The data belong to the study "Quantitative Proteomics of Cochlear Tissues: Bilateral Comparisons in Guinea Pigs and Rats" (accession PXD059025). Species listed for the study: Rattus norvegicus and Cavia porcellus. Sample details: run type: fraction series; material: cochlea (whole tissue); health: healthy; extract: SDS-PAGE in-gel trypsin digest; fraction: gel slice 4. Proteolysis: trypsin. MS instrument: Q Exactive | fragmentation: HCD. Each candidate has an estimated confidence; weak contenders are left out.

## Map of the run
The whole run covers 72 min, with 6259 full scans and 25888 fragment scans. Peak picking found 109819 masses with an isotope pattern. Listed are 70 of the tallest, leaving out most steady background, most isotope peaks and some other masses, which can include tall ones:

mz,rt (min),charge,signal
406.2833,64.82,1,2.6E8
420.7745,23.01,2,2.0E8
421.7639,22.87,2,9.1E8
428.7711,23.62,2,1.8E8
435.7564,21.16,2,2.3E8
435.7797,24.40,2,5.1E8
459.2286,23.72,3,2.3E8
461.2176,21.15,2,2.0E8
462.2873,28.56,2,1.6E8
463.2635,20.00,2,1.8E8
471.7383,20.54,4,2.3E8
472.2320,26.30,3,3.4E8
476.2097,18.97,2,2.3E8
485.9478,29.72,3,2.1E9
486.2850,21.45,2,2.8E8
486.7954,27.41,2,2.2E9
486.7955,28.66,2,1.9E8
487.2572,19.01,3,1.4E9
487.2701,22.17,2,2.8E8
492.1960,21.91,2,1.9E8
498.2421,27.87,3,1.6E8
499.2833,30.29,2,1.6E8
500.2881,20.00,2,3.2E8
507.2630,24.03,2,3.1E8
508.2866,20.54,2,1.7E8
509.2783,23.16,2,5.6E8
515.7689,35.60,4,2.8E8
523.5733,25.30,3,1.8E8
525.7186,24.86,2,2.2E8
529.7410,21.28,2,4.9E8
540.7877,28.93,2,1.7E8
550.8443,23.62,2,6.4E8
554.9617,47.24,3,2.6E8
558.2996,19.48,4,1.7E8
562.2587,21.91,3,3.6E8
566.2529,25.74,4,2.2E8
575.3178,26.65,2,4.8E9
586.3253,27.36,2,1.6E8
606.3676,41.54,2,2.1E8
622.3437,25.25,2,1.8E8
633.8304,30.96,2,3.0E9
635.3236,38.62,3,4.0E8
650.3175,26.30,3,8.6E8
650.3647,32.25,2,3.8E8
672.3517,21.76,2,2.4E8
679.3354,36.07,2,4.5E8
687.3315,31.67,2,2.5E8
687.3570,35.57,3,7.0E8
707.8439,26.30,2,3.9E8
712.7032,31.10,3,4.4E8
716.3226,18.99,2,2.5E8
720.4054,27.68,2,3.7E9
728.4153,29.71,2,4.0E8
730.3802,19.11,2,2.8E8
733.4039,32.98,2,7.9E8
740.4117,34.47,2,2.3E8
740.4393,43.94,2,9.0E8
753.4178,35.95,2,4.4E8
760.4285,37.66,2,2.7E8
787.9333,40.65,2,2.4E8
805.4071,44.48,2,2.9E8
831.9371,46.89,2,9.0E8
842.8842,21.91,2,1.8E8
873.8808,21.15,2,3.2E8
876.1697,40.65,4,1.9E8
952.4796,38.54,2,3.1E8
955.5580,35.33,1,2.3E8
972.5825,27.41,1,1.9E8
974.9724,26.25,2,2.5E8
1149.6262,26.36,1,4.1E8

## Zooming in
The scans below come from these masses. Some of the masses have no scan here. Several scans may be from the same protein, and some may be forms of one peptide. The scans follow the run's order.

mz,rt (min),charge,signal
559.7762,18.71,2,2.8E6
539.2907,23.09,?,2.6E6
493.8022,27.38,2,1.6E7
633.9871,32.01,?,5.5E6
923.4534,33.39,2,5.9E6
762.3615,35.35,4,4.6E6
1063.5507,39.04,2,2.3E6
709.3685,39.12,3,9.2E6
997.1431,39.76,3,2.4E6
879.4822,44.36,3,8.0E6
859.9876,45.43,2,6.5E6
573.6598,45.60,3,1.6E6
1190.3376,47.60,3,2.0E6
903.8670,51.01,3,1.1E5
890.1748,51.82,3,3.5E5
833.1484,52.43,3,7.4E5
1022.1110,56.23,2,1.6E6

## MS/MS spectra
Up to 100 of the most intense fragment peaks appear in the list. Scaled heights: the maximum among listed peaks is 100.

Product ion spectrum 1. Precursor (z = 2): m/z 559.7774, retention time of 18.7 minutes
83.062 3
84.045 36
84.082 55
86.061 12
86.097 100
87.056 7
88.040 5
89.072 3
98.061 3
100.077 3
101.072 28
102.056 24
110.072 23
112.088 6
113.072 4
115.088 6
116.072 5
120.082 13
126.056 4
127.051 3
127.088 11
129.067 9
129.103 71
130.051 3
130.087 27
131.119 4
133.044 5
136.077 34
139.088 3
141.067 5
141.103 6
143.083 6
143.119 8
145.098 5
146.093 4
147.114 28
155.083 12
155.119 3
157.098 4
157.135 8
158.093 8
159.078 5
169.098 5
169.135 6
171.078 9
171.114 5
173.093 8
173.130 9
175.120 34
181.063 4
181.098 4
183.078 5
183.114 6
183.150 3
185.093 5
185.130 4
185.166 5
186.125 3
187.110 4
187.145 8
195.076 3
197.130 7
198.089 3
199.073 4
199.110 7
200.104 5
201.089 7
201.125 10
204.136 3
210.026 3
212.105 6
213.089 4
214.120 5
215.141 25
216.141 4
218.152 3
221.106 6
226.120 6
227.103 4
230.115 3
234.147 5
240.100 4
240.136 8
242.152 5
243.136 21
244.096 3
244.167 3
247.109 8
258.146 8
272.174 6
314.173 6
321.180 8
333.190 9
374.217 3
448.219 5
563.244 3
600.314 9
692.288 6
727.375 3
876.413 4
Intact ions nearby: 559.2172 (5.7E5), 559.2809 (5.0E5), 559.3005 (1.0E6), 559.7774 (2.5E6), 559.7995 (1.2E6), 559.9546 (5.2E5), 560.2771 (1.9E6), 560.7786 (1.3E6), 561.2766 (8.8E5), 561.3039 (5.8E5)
First choice: LEAIEDDSAR, probability 99%
From: Ubiquitin carboxyl-terminal hydrolase (Usp14, Q5U2N2)
Peak labels:
84.05	immonium E-H2O
86.10	immonium L/I
88.04	immonium D
102.06	immonium E
112.09	immonium R-NH3
158.09	y1-NH3+
175.12	y1+
215.14	a2+
243.14	b2+
314.17	b3+
333.19	y3+
448.22	y4+
563.24	y5+
692.29	y6+
876.41	y8+

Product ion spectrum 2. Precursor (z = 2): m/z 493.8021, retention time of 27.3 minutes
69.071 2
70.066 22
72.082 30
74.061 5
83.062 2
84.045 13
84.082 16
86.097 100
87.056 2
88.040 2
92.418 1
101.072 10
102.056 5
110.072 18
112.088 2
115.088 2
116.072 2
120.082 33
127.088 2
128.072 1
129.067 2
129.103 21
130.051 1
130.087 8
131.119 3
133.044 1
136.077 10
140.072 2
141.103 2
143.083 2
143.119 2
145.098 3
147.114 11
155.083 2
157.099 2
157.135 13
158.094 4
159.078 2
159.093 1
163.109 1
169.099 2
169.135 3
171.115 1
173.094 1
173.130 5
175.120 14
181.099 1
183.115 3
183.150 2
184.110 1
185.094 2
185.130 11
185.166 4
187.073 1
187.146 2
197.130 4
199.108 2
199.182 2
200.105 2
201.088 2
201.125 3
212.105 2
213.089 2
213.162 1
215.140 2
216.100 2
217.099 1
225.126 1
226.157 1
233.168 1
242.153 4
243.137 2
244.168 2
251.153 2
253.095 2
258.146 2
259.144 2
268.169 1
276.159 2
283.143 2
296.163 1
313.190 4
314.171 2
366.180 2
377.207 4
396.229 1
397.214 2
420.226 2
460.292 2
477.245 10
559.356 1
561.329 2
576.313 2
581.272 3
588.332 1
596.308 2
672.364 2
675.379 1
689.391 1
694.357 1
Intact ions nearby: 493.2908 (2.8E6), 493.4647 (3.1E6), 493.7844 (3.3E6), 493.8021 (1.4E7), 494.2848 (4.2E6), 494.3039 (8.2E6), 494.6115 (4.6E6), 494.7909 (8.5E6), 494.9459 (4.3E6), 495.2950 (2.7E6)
First choice: LALQALTEK, probability 80%
From: Cytoskeleton-associated protein 4 (Ckap4, D3ZH41), if the peptide is right
Peak labels:
74.06	immonium T
84.05	immonium E-H2O
84.08	immonium K-NH3
86.10	immonium L/I
101.07	immonium Q
102.06	immonium E
129.10	y1-H2O+
130.09	y1-NH3+
147.11	y1+
157.14	a2+
185.13	b2+
258.15	y2-H2O+
276.16	y2+
313.19	internal ALQ
377.21	y3+
561.33	y5+
672.36	y6-NH3+
689.39	y6+
Looks chimeric with: SQIHDIVLVGGSTR [z=3] - y1+ 175.12, b2+ 216.10, y4+ 420.23, y5+ 477.25, y6+ 576.31, b5+ 581.27, b6+ 694.36

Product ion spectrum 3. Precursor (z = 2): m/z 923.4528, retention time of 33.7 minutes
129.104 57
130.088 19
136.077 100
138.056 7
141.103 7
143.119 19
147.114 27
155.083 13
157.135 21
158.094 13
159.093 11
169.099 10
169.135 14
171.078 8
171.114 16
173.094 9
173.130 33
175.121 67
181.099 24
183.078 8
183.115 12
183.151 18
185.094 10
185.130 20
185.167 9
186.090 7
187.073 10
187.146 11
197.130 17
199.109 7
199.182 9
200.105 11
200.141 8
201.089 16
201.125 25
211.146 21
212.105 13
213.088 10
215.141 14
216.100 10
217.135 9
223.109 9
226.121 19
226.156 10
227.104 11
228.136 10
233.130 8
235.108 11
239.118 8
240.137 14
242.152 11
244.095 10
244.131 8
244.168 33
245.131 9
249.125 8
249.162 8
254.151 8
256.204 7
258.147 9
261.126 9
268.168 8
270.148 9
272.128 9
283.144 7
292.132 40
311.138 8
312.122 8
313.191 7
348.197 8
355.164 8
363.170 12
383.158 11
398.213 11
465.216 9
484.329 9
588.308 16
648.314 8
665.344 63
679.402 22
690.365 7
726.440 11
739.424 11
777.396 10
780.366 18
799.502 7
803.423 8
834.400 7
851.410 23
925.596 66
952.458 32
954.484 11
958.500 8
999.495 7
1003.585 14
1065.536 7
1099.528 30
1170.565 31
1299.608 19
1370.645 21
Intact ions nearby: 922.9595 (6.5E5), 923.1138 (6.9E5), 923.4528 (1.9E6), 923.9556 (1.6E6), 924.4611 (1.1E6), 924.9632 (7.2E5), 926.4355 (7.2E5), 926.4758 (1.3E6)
First choice: ALYQAEAFTADFQQSR, probability 99%
From: Serine protease inhibitor A3N (Serpina3n, P09006)
Peak labels:
136.08	immonium Y
157.14	a2+
158.09	y1-NH3+
175.12	y1+
185.13	b2+
272.13	internal AEA
348.20	b3+
363.17	internal YQA
648.31	y5-NH3+
665.34	y5+
780.37	y6+
851.41	y7+
952.46	y8+
1099.53	y9+
1170.57	y10+
1299.61	y11+
1370.65	y12+

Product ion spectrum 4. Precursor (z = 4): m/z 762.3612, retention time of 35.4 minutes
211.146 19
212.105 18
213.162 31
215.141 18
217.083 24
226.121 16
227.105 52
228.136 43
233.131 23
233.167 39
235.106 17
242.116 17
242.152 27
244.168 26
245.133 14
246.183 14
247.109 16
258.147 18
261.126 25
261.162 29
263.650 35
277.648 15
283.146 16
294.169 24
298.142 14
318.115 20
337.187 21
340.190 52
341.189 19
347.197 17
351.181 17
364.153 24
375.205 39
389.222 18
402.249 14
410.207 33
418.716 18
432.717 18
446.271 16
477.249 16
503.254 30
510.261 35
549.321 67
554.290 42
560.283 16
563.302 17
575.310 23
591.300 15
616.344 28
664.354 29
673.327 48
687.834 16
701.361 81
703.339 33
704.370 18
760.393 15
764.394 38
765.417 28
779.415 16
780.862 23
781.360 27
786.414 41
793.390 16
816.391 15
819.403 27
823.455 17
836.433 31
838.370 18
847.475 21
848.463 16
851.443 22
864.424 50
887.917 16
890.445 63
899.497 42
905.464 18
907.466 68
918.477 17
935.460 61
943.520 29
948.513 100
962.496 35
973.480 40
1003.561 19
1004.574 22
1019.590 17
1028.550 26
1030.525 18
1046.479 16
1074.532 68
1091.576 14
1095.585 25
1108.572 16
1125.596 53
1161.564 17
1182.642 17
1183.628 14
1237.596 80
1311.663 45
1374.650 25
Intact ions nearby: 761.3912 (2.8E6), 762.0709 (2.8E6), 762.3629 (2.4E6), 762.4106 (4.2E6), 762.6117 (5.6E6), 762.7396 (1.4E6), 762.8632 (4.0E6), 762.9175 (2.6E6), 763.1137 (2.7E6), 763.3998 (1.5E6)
First choice: unknown

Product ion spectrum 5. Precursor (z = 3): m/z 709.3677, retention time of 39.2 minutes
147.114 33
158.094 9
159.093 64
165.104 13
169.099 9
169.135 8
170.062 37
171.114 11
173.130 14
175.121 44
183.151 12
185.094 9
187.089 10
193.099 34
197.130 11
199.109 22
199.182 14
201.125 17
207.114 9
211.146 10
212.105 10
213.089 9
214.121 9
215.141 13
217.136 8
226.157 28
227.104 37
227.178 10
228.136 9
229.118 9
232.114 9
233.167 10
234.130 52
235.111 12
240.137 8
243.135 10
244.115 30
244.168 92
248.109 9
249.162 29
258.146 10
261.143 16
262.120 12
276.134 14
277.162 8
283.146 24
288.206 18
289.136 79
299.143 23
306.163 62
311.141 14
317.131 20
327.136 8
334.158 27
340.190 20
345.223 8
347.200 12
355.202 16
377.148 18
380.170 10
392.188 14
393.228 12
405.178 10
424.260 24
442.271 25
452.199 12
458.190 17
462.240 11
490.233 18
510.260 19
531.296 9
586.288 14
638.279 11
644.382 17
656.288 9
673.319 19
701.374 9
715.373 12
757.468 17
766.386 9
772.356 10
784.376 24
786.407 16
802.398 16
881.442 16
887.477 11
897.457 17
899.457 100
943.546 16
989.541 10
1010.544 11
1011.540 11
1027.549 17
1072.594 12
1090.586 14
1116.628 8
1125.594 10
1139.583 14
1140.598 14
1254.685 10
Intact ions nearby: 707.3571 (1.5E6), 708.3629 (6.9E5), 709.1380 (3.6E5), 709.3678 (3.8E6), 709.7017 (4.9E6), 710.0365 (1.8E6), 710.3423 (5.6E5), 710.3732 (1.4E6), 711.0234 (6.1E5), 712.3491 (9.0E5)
First choice: WFYIDFGGLKPSGSEPTPK, probability 99%
From: Electrogenic aspartate/glutamate antiporter SLC25A12, mitochondrial (Slc25a12, F1LX07)
Peak labels:
147.11	y1+
159.09	immonium W
226.16	y2-H2O+
228.14	internal GGL
244.17	y2+
262.12	internal FGG
306.16	a2+
334.16	b2+
377.15	internal DFGG
392.19	internal YID
424.26	y4-H2O+
442.27	y4+
458.19	internal PSGSE
701.37	y14++
715.37	y7+
802.40	y8+
881.44	y9-H2O+
899.46	y9+
1027.55	y10+
1254.69	y13+

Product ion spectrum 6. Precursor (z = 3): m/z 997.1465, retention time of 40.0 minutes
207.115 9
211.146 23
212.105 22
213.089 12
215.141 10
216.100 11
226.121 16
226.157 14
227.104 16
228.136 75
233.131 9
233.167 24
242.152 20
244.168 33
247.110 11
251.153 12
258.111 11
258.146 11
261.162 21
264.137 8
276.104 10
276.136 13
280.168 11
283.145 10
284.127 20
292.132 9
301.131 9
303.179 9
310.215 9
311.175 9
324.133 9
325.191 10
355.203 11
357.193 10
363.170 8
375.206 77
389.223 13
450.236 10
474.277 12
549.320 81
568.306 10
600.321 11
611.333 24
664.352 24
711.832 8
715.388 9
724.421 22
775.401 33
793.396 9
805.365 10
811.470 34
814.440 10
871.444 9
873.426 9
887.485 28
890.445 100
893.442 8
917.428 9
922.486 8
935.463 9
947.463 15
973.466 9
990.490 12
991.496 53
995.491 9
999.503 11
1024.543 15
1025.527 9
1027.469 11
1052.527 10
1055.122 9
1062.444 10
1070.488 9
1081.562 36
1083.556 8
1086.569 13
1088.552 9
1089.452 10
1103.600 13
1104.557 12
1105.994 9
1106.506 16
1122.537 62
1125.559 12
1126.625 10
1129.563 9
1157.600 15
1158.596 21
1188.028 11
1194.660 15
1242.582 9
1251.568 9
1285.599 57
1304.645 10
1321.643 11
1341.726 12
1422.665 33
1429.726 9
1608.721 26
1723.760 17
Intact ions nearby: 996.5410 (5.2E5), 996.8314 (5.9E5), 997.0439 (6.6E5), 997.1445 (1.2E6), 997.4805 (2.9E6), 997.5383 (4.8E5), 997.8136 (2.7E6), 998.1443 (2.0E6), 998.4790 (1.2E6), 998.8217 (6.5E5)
First choice: NIFLQYASTEVDGEHYMTPEDFVQR, probability 99%
From: Electrogenic aspartate/glutamate antiporter SLC25A12, mitochondrial (Slc25a12, F1LX07)
Peak labels:
228.14	b2+
303.18	y2+
324.13	internal GEH
357.19	b3-H2O+
363.17	internal QYA
375.21	b3+
389.22	internal FLQ
549.32	y4+
664.35	y5+
711.83	y11++
793.40	y6+
873.43	y7-NH3+
890.45	y7+
991.50	y8+
1070.49	y18++
1105.99	y19++
1122.54	y9+
1251.57	y21++
1285.60	y10+
1422.67	y11+
1608.72	y13+
1723.76	y14+

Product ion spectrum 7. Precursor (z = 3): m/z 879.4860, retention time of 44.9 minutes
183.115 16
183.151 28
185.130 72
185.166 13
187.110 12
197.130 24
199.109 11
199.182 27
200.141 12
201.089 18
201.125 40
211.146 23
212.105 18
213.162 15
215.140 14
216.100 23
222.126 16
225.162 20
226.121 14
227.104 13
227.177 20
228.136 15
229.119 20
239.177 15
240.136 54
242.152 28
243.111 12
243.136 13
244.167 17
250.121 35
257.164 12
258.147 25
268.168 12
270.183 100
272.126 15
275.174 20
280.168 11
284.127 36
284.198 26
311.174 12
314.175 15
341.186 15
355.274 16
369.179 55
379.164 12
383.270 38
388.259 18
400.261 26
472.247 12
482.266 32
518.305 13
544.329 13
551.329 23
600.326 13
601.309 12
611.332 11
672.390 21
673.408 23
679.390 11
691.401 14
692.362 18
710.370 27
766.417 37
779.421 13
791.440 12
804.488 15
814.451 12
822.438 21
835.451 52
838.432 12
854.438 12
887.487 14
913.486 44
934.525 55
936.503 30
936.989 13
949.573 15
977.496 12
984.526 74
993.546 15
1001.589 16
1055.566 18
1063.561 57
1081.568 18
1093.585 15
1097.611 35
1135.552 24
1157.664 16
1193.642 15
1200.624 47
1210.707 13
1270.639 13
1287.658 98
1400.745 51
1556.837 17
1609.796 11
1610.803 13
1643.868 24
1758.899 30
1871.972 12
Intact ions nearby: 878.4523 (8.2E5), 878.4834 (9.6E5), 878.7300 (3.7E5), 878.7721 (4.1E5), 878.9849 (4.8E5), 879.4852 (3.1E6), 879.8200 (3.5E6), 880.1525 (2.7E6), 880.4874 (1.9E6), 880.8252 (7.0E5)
First choice: ALVPAAELLDSGVISHEVYQQLQR, probability 99%
From: Plectin (Plec, P30427)
Peak labels:
185.13	b2+
240.14	internal PAA
268.17	internal VPA
270.18	internal GVI
272.13	internal AAE
284.20	b3+
314.18	internal AEL
369.18	internal PAAE
482.27	internal PAAEL
544.33	y4+
672.39	y5+
692.36	y11-NH3++
822.44	y14++
835.45	y6+
934.53	y7+
936.50	y16++
984.53	y17-NH3++
1063.56	y8+
1200.62	y9+
1270.64	y10-NH3+
1287.66	y10+
1400.75	y11+
1556.84	y13+
1643.87	y14+
1758.90	y15+
1871.97	y16+

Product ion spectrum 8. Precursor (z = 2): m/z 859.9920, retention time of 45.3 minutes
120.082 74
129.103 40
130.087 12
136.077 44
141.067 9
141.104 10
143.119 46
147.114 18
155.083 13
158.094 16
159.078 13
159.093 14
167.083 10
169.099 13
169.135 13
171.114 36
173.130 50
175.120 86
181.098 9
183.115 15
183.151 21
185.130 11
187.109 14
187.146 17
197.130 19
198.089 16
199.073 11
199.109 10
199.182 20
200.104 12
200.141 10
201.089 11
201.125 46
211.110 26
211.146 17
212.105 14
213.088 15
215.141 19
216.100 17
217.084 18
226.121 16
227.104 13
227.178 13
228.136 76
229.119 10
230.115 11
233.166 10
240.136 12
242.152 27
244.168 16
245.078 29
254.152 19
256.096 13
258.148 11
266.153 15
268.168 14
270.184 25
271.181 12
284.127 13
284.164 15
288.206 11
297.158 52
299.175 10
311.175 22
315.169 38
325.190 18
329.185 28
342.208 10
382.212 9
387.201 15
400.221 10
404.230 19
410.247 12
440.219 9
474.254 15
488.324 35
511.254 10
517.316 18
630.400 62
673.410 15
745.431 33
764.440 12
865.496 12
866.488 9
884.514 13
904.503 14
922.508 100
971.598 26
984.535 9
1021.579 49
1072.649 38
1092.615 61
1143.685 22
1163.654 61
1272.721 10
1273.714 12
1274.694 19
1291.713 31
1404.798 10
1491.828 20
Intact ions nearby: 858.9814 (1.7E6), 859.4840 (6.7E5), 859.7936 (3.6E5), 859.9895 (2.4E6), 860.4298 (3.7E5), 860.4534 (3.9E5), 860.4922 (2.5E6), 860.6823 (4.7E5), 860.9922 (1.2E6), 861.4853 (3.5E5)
First choice: VQSLQAAVGTFESILR, probability 99%
From: Cytoskeleton-associated protein 4 (Ckap4, D3ZH41)
Peak labels:
120.08	immonium F
158.09	y1-NH3+
175.12	y1+
200.14	a2+
211.11	b2-NH3+
228.14	b2+
240.14	internal VGT-H2O
242.15	internal AAV
258.15	internal VGT
271.18	y2-NH3+
288.21	y2+
297.16	b3-H2O+
299.18	internal AAVG
315.17	b3+
400.22	internal SLQA
410.25	b4-H2O+
488.32	y4+
764.44	y6+
904.50	y8-H2O+
922.51	y8+
1021.58	y9+
1092.62	y10+
1163.65	y11+
1274.69	y12-NH3+
1291.71	y12+
1404.80	y13+
1491.83	y14+
Looks chimeric with: GIGTDEATIIDIITQR [z=2] - b2+ 171.11, b4+ 329.19, y3+ 404.23, y4+ 517.32, y5+ 630.40, y6+ 745.43, y8+ 971.60, y9+ 1072.65, y10+ 1143.69, y11+ 1272.72

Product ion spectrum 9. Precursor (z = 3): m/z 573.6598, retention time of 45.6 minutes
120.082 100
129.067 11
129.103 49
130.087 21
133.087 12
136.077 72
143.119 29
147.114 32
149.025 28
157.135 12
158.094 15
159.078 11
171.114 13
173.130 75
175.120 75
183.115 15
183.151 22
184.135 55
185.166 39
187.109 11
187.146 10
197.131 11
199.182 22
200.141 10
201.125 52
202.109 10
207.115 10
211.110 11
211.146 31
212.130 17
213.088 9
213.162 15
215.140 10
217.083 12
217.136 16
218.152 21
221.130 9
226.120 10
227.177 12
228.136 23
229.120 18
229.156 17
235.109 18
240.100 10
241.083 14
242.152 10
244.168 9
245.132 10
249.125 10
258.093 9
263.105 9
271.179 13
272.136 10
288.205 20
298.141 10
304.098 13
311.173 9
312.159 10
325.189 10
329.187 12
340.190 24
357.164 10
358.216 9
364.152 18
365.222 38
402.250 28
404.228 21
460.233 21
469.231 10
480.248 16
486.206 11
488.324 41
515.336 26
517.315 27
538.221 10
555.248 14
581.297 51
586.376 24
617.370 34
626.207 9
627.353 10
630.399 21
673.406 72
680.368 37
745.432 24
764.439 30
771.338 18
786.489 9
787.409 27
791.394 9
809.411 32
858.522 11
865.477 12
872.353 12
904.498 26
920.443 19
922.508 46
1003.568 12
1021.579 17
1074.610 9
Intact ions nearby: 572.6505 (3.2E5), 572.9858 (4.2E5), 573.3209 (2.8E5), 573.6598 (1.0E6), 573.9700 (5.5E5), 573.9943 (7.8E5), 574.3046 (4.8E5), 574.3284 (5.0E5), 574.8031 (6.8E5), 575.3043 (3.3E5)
Same neutral mass as scan 8, at another charge and at about the same time. The peaks in common include scan 8's b2+, y1+, y2+, y4+, y6+, y8+ and y9+.
First choice: VQSLQAAVGTFESILR, probability 99%
From: Cytoskeleton-associated protein 4 (Ckap4, D3ZH41)
Peak labels:
120.08	immonium F
158.09	y1-NH3+
175.12	y1+
200.14	a2+
211.11	b2-NH3+
228.14	b2+
242.15	internal AAV
271.18	y2-NH3+
288.21	y2+
298.14	b3-NH3+
311.17	internal QSL-H2O
329.19	internal QSL
364.15	internal FES
488.32	y4+
617.37	y5+
627.35	b6+
764.44	y6+
904.50	y8-H2O+
922.51	y8+
1003.57	y9-H2O+
1021.58	y9+
1074.61	y10-H2O+

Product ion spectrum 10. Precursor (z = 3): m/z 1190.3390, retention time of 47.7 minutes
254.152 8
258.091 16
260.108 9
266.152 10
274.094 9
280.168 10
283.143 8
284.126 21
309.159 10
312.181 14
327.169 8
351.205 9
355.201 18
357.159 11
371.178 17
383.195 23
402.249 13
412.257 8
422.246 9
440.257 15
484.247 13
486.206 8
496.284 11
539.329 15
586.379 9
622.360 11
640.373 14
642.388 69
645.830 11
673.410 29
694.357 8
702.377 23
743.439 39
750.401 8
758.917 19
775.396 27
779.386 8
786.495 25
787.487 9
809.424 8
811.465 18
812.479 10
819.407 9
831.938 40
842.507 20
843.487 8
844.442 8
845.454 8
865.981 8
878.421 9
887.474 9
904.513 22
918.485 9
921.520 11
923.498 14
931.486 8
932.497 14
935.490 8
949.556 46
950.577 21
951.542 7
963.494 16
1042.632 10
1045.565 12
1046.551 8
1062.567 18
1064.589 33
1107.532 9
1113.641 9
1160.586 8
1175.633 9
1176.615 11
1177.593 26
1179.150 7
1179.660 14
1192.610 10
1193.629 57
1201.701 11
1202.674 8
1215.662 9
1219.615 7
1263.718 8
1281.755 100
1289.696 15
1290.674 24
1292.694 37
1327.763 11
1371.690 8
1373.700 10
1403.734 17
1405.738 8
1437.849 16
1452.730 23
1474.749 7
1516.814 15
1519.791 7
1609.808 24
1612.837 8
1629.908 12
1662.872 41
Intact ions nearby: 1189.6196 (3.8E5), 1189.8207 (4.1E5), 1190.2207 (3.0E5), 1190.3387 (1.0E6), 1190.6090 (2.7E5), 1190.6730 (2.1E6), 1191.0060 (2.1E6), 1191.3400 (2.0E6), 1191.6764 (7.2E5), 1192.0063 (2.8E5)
First choice: LLLADENGHVGGINLLTAGAMAGVPAASLVTPADVIK, probability 90%
From: Electrogenic aspartate/glutamate antiporter SLC25A12, mitochondrial (Slc25a12, F1LX07)
Peak labels:
254.15	internal GVP
260.11	internal GAM
284.13	internal PAD
327.17	internal PAAS
383.20	internal PADV
440.26	internal PAASL
496.28	internal PADVI
642.39	y6+
702.38	b14++
743.44	y7+
750.40	b15-NH3++
758.92	b15++
809.42	b8-NH3+
811.47	y17-H2O++
842.51	y8+
865.98	b17++
963.49	b9+
1042.63	y10+
1062.57	b10+
1113.64	y11+
1176.62	b12+
1281.76	y13+
1289.70	b13+
1403.73	b14+
1437.85	y15+
1516.81	b15+
1629.91	b16+
1662.87	y35-H2O++

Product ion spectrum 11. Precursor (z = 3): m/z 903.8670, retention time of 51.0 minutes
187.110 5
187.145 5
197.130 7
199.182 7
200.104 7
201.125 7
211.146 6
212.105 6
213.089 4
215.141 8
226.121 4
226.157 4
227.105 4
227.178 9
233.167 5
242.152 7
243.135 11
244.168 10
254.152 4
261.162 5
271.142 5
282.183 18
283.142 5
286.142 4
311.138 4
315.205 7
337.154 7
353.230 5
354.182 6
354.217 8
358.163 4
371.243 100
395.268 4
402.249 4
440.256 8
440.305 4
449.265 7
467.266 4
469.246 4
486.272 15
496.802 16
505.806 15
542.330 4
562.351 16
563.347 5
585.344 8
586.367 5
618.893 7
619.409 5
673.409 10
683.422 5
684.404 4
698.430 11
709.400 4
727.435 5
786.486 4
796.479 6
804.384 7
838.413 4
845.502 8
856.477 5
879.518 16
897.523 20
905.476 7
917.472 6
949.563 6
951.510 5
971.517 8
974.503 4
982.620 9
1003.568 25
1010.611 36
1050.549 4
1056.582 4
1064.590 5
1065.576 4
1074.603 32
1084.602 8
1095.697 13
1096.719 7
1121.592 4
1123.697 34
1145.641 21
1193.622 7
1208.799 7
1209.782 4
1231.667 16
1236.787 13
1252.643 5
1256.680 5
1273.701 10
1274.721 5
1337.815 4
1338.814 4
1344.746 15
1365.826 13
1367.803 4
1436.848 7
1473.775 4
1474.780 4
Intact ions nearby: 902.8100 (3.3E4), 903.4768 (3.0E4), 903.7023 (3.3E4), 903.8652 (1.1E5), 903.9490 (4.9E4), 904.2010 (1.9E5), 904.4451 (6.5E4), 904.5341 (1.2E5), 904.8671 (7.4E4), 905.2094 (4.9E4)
First choice: GLLRPSTATLLLEAQAATGFLVDPVR, probability 90%
From: a variant or close relative of Plectin (Plec, P30427)
Peak labels:
187.15	internal TL-CO
197.13	internal PV
199.18	internal LL-CO
200.10	internal AQ
213.09	internal DP
215.14	internal TL
227.18	internal LL
233.17	internal FL-CO
243.14	internal LE
261.16	internal FL
271.14	internal AQA
286.14	internal PST
354.22	y3-NH3+
371.24	y3+
440.26	b9-H2O++
440.31	b4+
449.27	b9++
469.25	y4-NH3+
486.27	y4+
496.80	b10-H2O++
505.81	b10++
562.35	b11++
585.34	y5+
618.89	b12++
683.42	b13++
698.43	y6+
796.48	b8+
845.50	y7+
879.52	b9-H2O+
897.52	b9+
982.62	a10+
1003.57	y9+
1010.61	b10+
1056.58	y10-H2O+
1074.60	y10+
1095.70	a11+
1123.70	b11+
1145.64	y11+
1236.79	b12+
1256.68	y12-NH3+
1273.70	y12+
1344.75	y13+
1365.83	b13+
1436.85	b14+
1473.78	y14+
1474.78	y14+ 13C

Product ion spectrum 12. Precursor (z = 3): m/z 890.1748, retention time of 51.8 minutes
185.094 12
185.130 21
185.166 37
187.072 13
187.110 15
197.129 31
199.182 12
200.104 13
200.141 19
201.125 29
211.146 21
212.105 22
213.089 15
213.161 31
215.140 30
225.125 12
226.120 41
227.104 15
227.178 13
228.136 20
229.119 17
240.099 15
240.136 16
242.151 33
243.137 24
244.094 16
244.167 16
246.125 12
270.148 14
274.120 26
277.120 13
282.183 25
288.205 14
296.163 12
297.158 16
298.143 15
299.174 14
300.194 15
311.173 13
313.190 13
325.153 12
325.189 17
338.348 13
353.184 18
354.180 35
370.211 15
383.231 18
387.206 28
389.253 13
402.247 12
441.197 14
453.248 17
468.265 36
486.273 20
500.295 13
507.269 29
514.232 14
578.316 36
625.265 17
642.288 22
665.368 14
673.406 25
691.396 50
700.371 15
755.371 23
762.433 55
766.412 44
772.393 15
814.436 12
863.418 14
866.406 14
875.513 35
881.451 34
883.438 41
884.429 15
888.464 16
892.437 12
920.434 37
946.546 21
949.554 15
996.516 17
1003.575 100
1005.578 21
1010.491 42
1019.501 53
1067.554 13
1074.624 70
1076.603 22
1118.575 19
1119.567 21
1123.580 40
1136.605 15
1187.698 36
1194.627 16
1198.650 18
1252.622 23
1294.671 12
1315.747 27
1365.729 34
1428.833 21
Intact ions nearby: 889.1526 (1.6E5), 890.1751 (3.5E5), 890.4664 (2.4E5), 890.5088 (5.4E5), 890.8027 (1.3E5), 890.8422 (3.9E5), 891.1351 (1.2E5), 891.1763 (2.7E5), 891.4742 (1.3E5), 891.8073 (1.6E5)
First choice: VLSWIPSNSQQLQLAGALAIANFAR, probability 90%
From: Rap1 GTPase-GDP dissociation stimulator 1 (Rap1gds1, A0A0G2K1D2)
Peak labels:
185.17	a2+
200.10	internal AGA
213.16	b2+
242.15	internal LAG
282.18	b3-H2O+
299.17	internal IAN
300.19	b3+
313.19	internal QLA
370.21	internal QQL
387.21	internal LSW
468.27	b4-H2O+
486.27	b4+
507.27	y4+
514.23	internal PSNSQ
578.32	y5+
642.29	internal PSNSQQ
691.40	y6+
762.43	y7+
875.51	y8+
946.55	y9+
1003.58	y10+
1074.62	y11+
1187.70	y12+
1315.75	y13+
1428.83	y14+

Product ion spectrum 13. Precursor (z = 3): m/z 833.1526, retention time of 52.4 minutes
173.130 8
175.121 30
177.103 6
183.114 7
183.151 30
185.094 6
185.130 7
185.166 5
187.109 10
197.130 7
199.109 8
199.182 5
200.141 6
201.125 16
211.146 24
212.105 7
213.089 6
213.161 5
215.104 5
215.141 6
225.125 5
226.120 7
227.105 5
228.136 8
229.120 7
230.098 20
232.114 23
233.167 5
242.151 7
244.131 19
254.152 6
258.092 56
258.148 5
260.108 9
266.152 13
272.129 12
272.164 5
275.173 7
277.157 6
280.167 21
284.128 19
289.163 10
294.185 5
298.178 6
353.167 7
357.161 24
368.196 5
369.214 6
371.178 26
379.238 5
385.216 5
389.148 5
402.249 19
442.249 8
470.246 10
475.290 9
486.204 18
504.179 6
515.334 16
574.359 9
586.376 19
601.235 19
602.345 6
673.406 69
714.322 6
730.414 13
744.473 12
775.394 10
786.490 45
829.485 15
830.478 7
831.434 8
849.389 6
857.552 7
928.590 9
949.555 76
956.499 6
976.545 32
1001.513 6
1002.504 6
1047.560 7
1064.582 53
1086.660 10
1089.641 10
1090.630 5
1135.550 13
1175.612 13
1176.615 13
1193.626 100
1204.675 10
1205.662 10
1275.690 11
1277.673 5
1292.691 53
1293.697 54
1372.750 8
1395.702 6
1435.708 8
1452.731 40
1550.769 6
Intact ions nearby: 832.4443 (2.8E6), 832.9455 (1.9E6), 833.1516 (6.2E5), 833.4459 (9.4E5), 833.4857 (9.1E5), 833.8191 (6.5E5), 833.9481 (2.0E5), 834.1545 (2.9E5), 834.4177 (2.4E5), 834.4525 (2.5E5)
First choice: NPDKNVVFSPLSISAALAVVSLGAK, probability 90%
From: Serine protease inhibitor A3N (Serpina3n, P09006)
Peak labels:
200.14	y2-H2O+
201.13	y2-NH3+
212.11	b2+
258.15	y3-NH3+
275.17	y3+
475.29	y5+
574.36	y6+
744.47	y8+
857.55	y9+
928.59	y10+
1001.51	b9+
1086.66	y12+
Looks chimeric with: LPC[+57.0215]VEDYLSAILNR [z=2] - y1+ 175.12, b2+ 211.15, y2+ 289.16, b3+ 371.18, y3+ 402.25, b4+ 470.25, y4+ 515.33, y5+ 586.38, y6+ 673.41, b6+ 714.32, y7+ 786.49, y8+ 949.56, y9+ 1064.58, y10+ 1193.63, y11+ 1292.69, y12+ 1452.73

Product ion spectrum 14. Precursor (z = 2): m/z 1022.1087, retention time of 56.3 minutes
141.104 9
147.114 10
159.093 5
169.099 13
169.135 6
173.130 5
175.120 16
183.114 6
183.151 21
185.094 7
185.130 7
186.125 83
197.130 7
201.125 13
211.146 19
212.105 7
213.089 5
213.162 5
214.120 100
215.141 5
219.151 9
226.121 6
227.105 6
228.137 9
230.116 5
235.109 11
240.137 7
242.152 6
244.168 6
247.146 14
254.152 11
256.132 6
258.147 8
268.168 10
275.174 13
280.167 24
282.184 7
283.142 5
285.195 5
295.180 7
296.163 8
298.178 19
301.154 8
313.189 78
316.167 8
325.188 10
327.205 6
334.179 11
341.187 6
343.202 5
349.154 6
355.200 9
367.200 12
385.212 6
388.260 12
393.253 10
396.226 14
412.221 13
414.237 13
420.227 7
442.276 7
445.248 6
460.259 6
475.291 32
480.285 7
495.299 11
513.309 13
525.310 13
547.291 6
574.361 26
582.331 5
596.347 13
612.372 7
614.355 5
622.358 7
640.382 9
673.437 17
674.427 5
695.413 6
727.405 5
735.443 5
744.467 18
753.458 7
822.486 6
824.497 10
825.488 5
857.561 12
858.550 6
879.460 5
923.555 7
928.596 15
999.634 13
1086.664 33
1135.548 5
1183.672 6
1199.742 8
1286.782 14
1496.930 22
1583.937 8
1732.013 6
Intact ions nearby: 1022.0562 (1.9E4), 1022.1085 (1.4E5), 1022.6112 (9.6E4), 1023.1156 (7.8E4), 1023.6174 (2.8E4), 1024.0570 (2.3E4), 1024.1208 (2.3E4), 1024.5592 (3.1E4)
Relative to scan 13, this peptide measures about 454.23 Da lighter. Recurring here: scan 13's y3+, y5+, y6+, y8+, y9+, y10+ and y12+. Moved by the same mass: scan 13's b9+ to 547.29 (b5+ here).
First choice: NVVFSPLSISAALAVVSLGAK, probability 99%
From: Serine protease inhibitor A3N (Serpina3n, P09006)
Peak labels:
147.11	y1+
183.15	internal PL-CO
185.09	internal SP
185.13	internal AL
186.13	a2+
201.13	y2-NH3+
211.15	internal PL
212.11	internal SAA-H2O
214.12	b2+
219.15	internal VF-CO
230.12	internal SAA
235.11	internal FS
242.15	internal LGA
247.15	internal VF
258.15	y3-NH3+
275.17	y3+
280.17	internal SPL-H2O
285.20	a3+
295.18	b3-H2O+
296.16	b3-NH3+
298.18	internal SPL
313.19	b3+
316.17	internal VFS-H2O
327.21	internal AALA
334.18	internal VFS
343.20	internal ISAA
385.21	internal SPLS
388.26	y4+
445.25	internal FSPL
460.26	b4+
475.29	y5+
547.29	b5+
574.36	y6+
673.44	y7+
744.47	y8+
857.56	y9+
928.60	y10+
999.63	y11+
1086.66	y12+
1199.74	y13+
1286.78	y14+
1496.93	y16+
1583.94	y17+

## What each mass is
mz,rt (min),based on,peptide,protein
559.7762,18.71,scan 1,LEAIEDDSAR,Usp14
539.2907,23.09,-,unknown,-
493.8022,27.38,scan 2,LALQALTEK (uncertain),"Ckap4, if the peptide is right"
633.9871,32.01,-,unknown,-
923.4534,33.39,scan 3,ALYQAEAFTADFQQSR,Serpina3n
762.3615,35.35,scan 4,unknown,-
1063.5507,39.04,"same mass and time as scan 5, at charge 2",WFYIDFGGLKPSGSEPTPK,Slc25a12
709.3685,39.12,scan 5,WFYIDFGGLKPSGSEPTPK,Slc25a12
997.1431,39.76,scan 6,NIFLQYASTEVDGEHYMTPEDFVQR,Slc25a12
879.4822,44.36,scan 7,ALVPAAELLDSGVISHEVYQQLQR,Plec
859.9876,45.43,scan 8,VQSLQAAVGTFESILR,Ckap4
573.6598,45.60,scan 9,VQSLQAAVGTFESILR,Ckap4
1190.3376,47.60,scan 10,LLLADENGHVGGINLLTAGAMAGVPAASLVTPADVIK,Slc25a12
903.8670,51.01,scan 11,GLLRPSTATLLLEAQAATGFLVDPVR,a variant or close relative of Plec
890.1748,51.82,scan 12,VLSWIPSNSQQLQLAGALAIANFAR,Rap1gds1
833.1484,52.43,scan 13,NPDKNVVFSPLSISAALAVVSLGAK,Serpina3n
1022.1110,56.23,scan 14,NVVFSPLSISAALAVVSLGAK,Serpina3n

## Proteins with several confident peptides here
- Scans 3, 13 and 14: 3 peptides of Serine protease inhibitor A3N (Serpina3n, P09006). These scans cover residues 66-90 and 157-172 of its 418 residues.
- Scans 5, 6 and 10: 3 peptides of Electrogenic aspartate/glutamate antiporter SLC25A12, mitochondrial (Slc25a12, F1LX07). These scans cover residues 18-42, 506-542 and 603-621 of its 676 residues.
- Scans 7 and 11: 2 peptides of Plectin (Plec, P30427) or of its close relatives.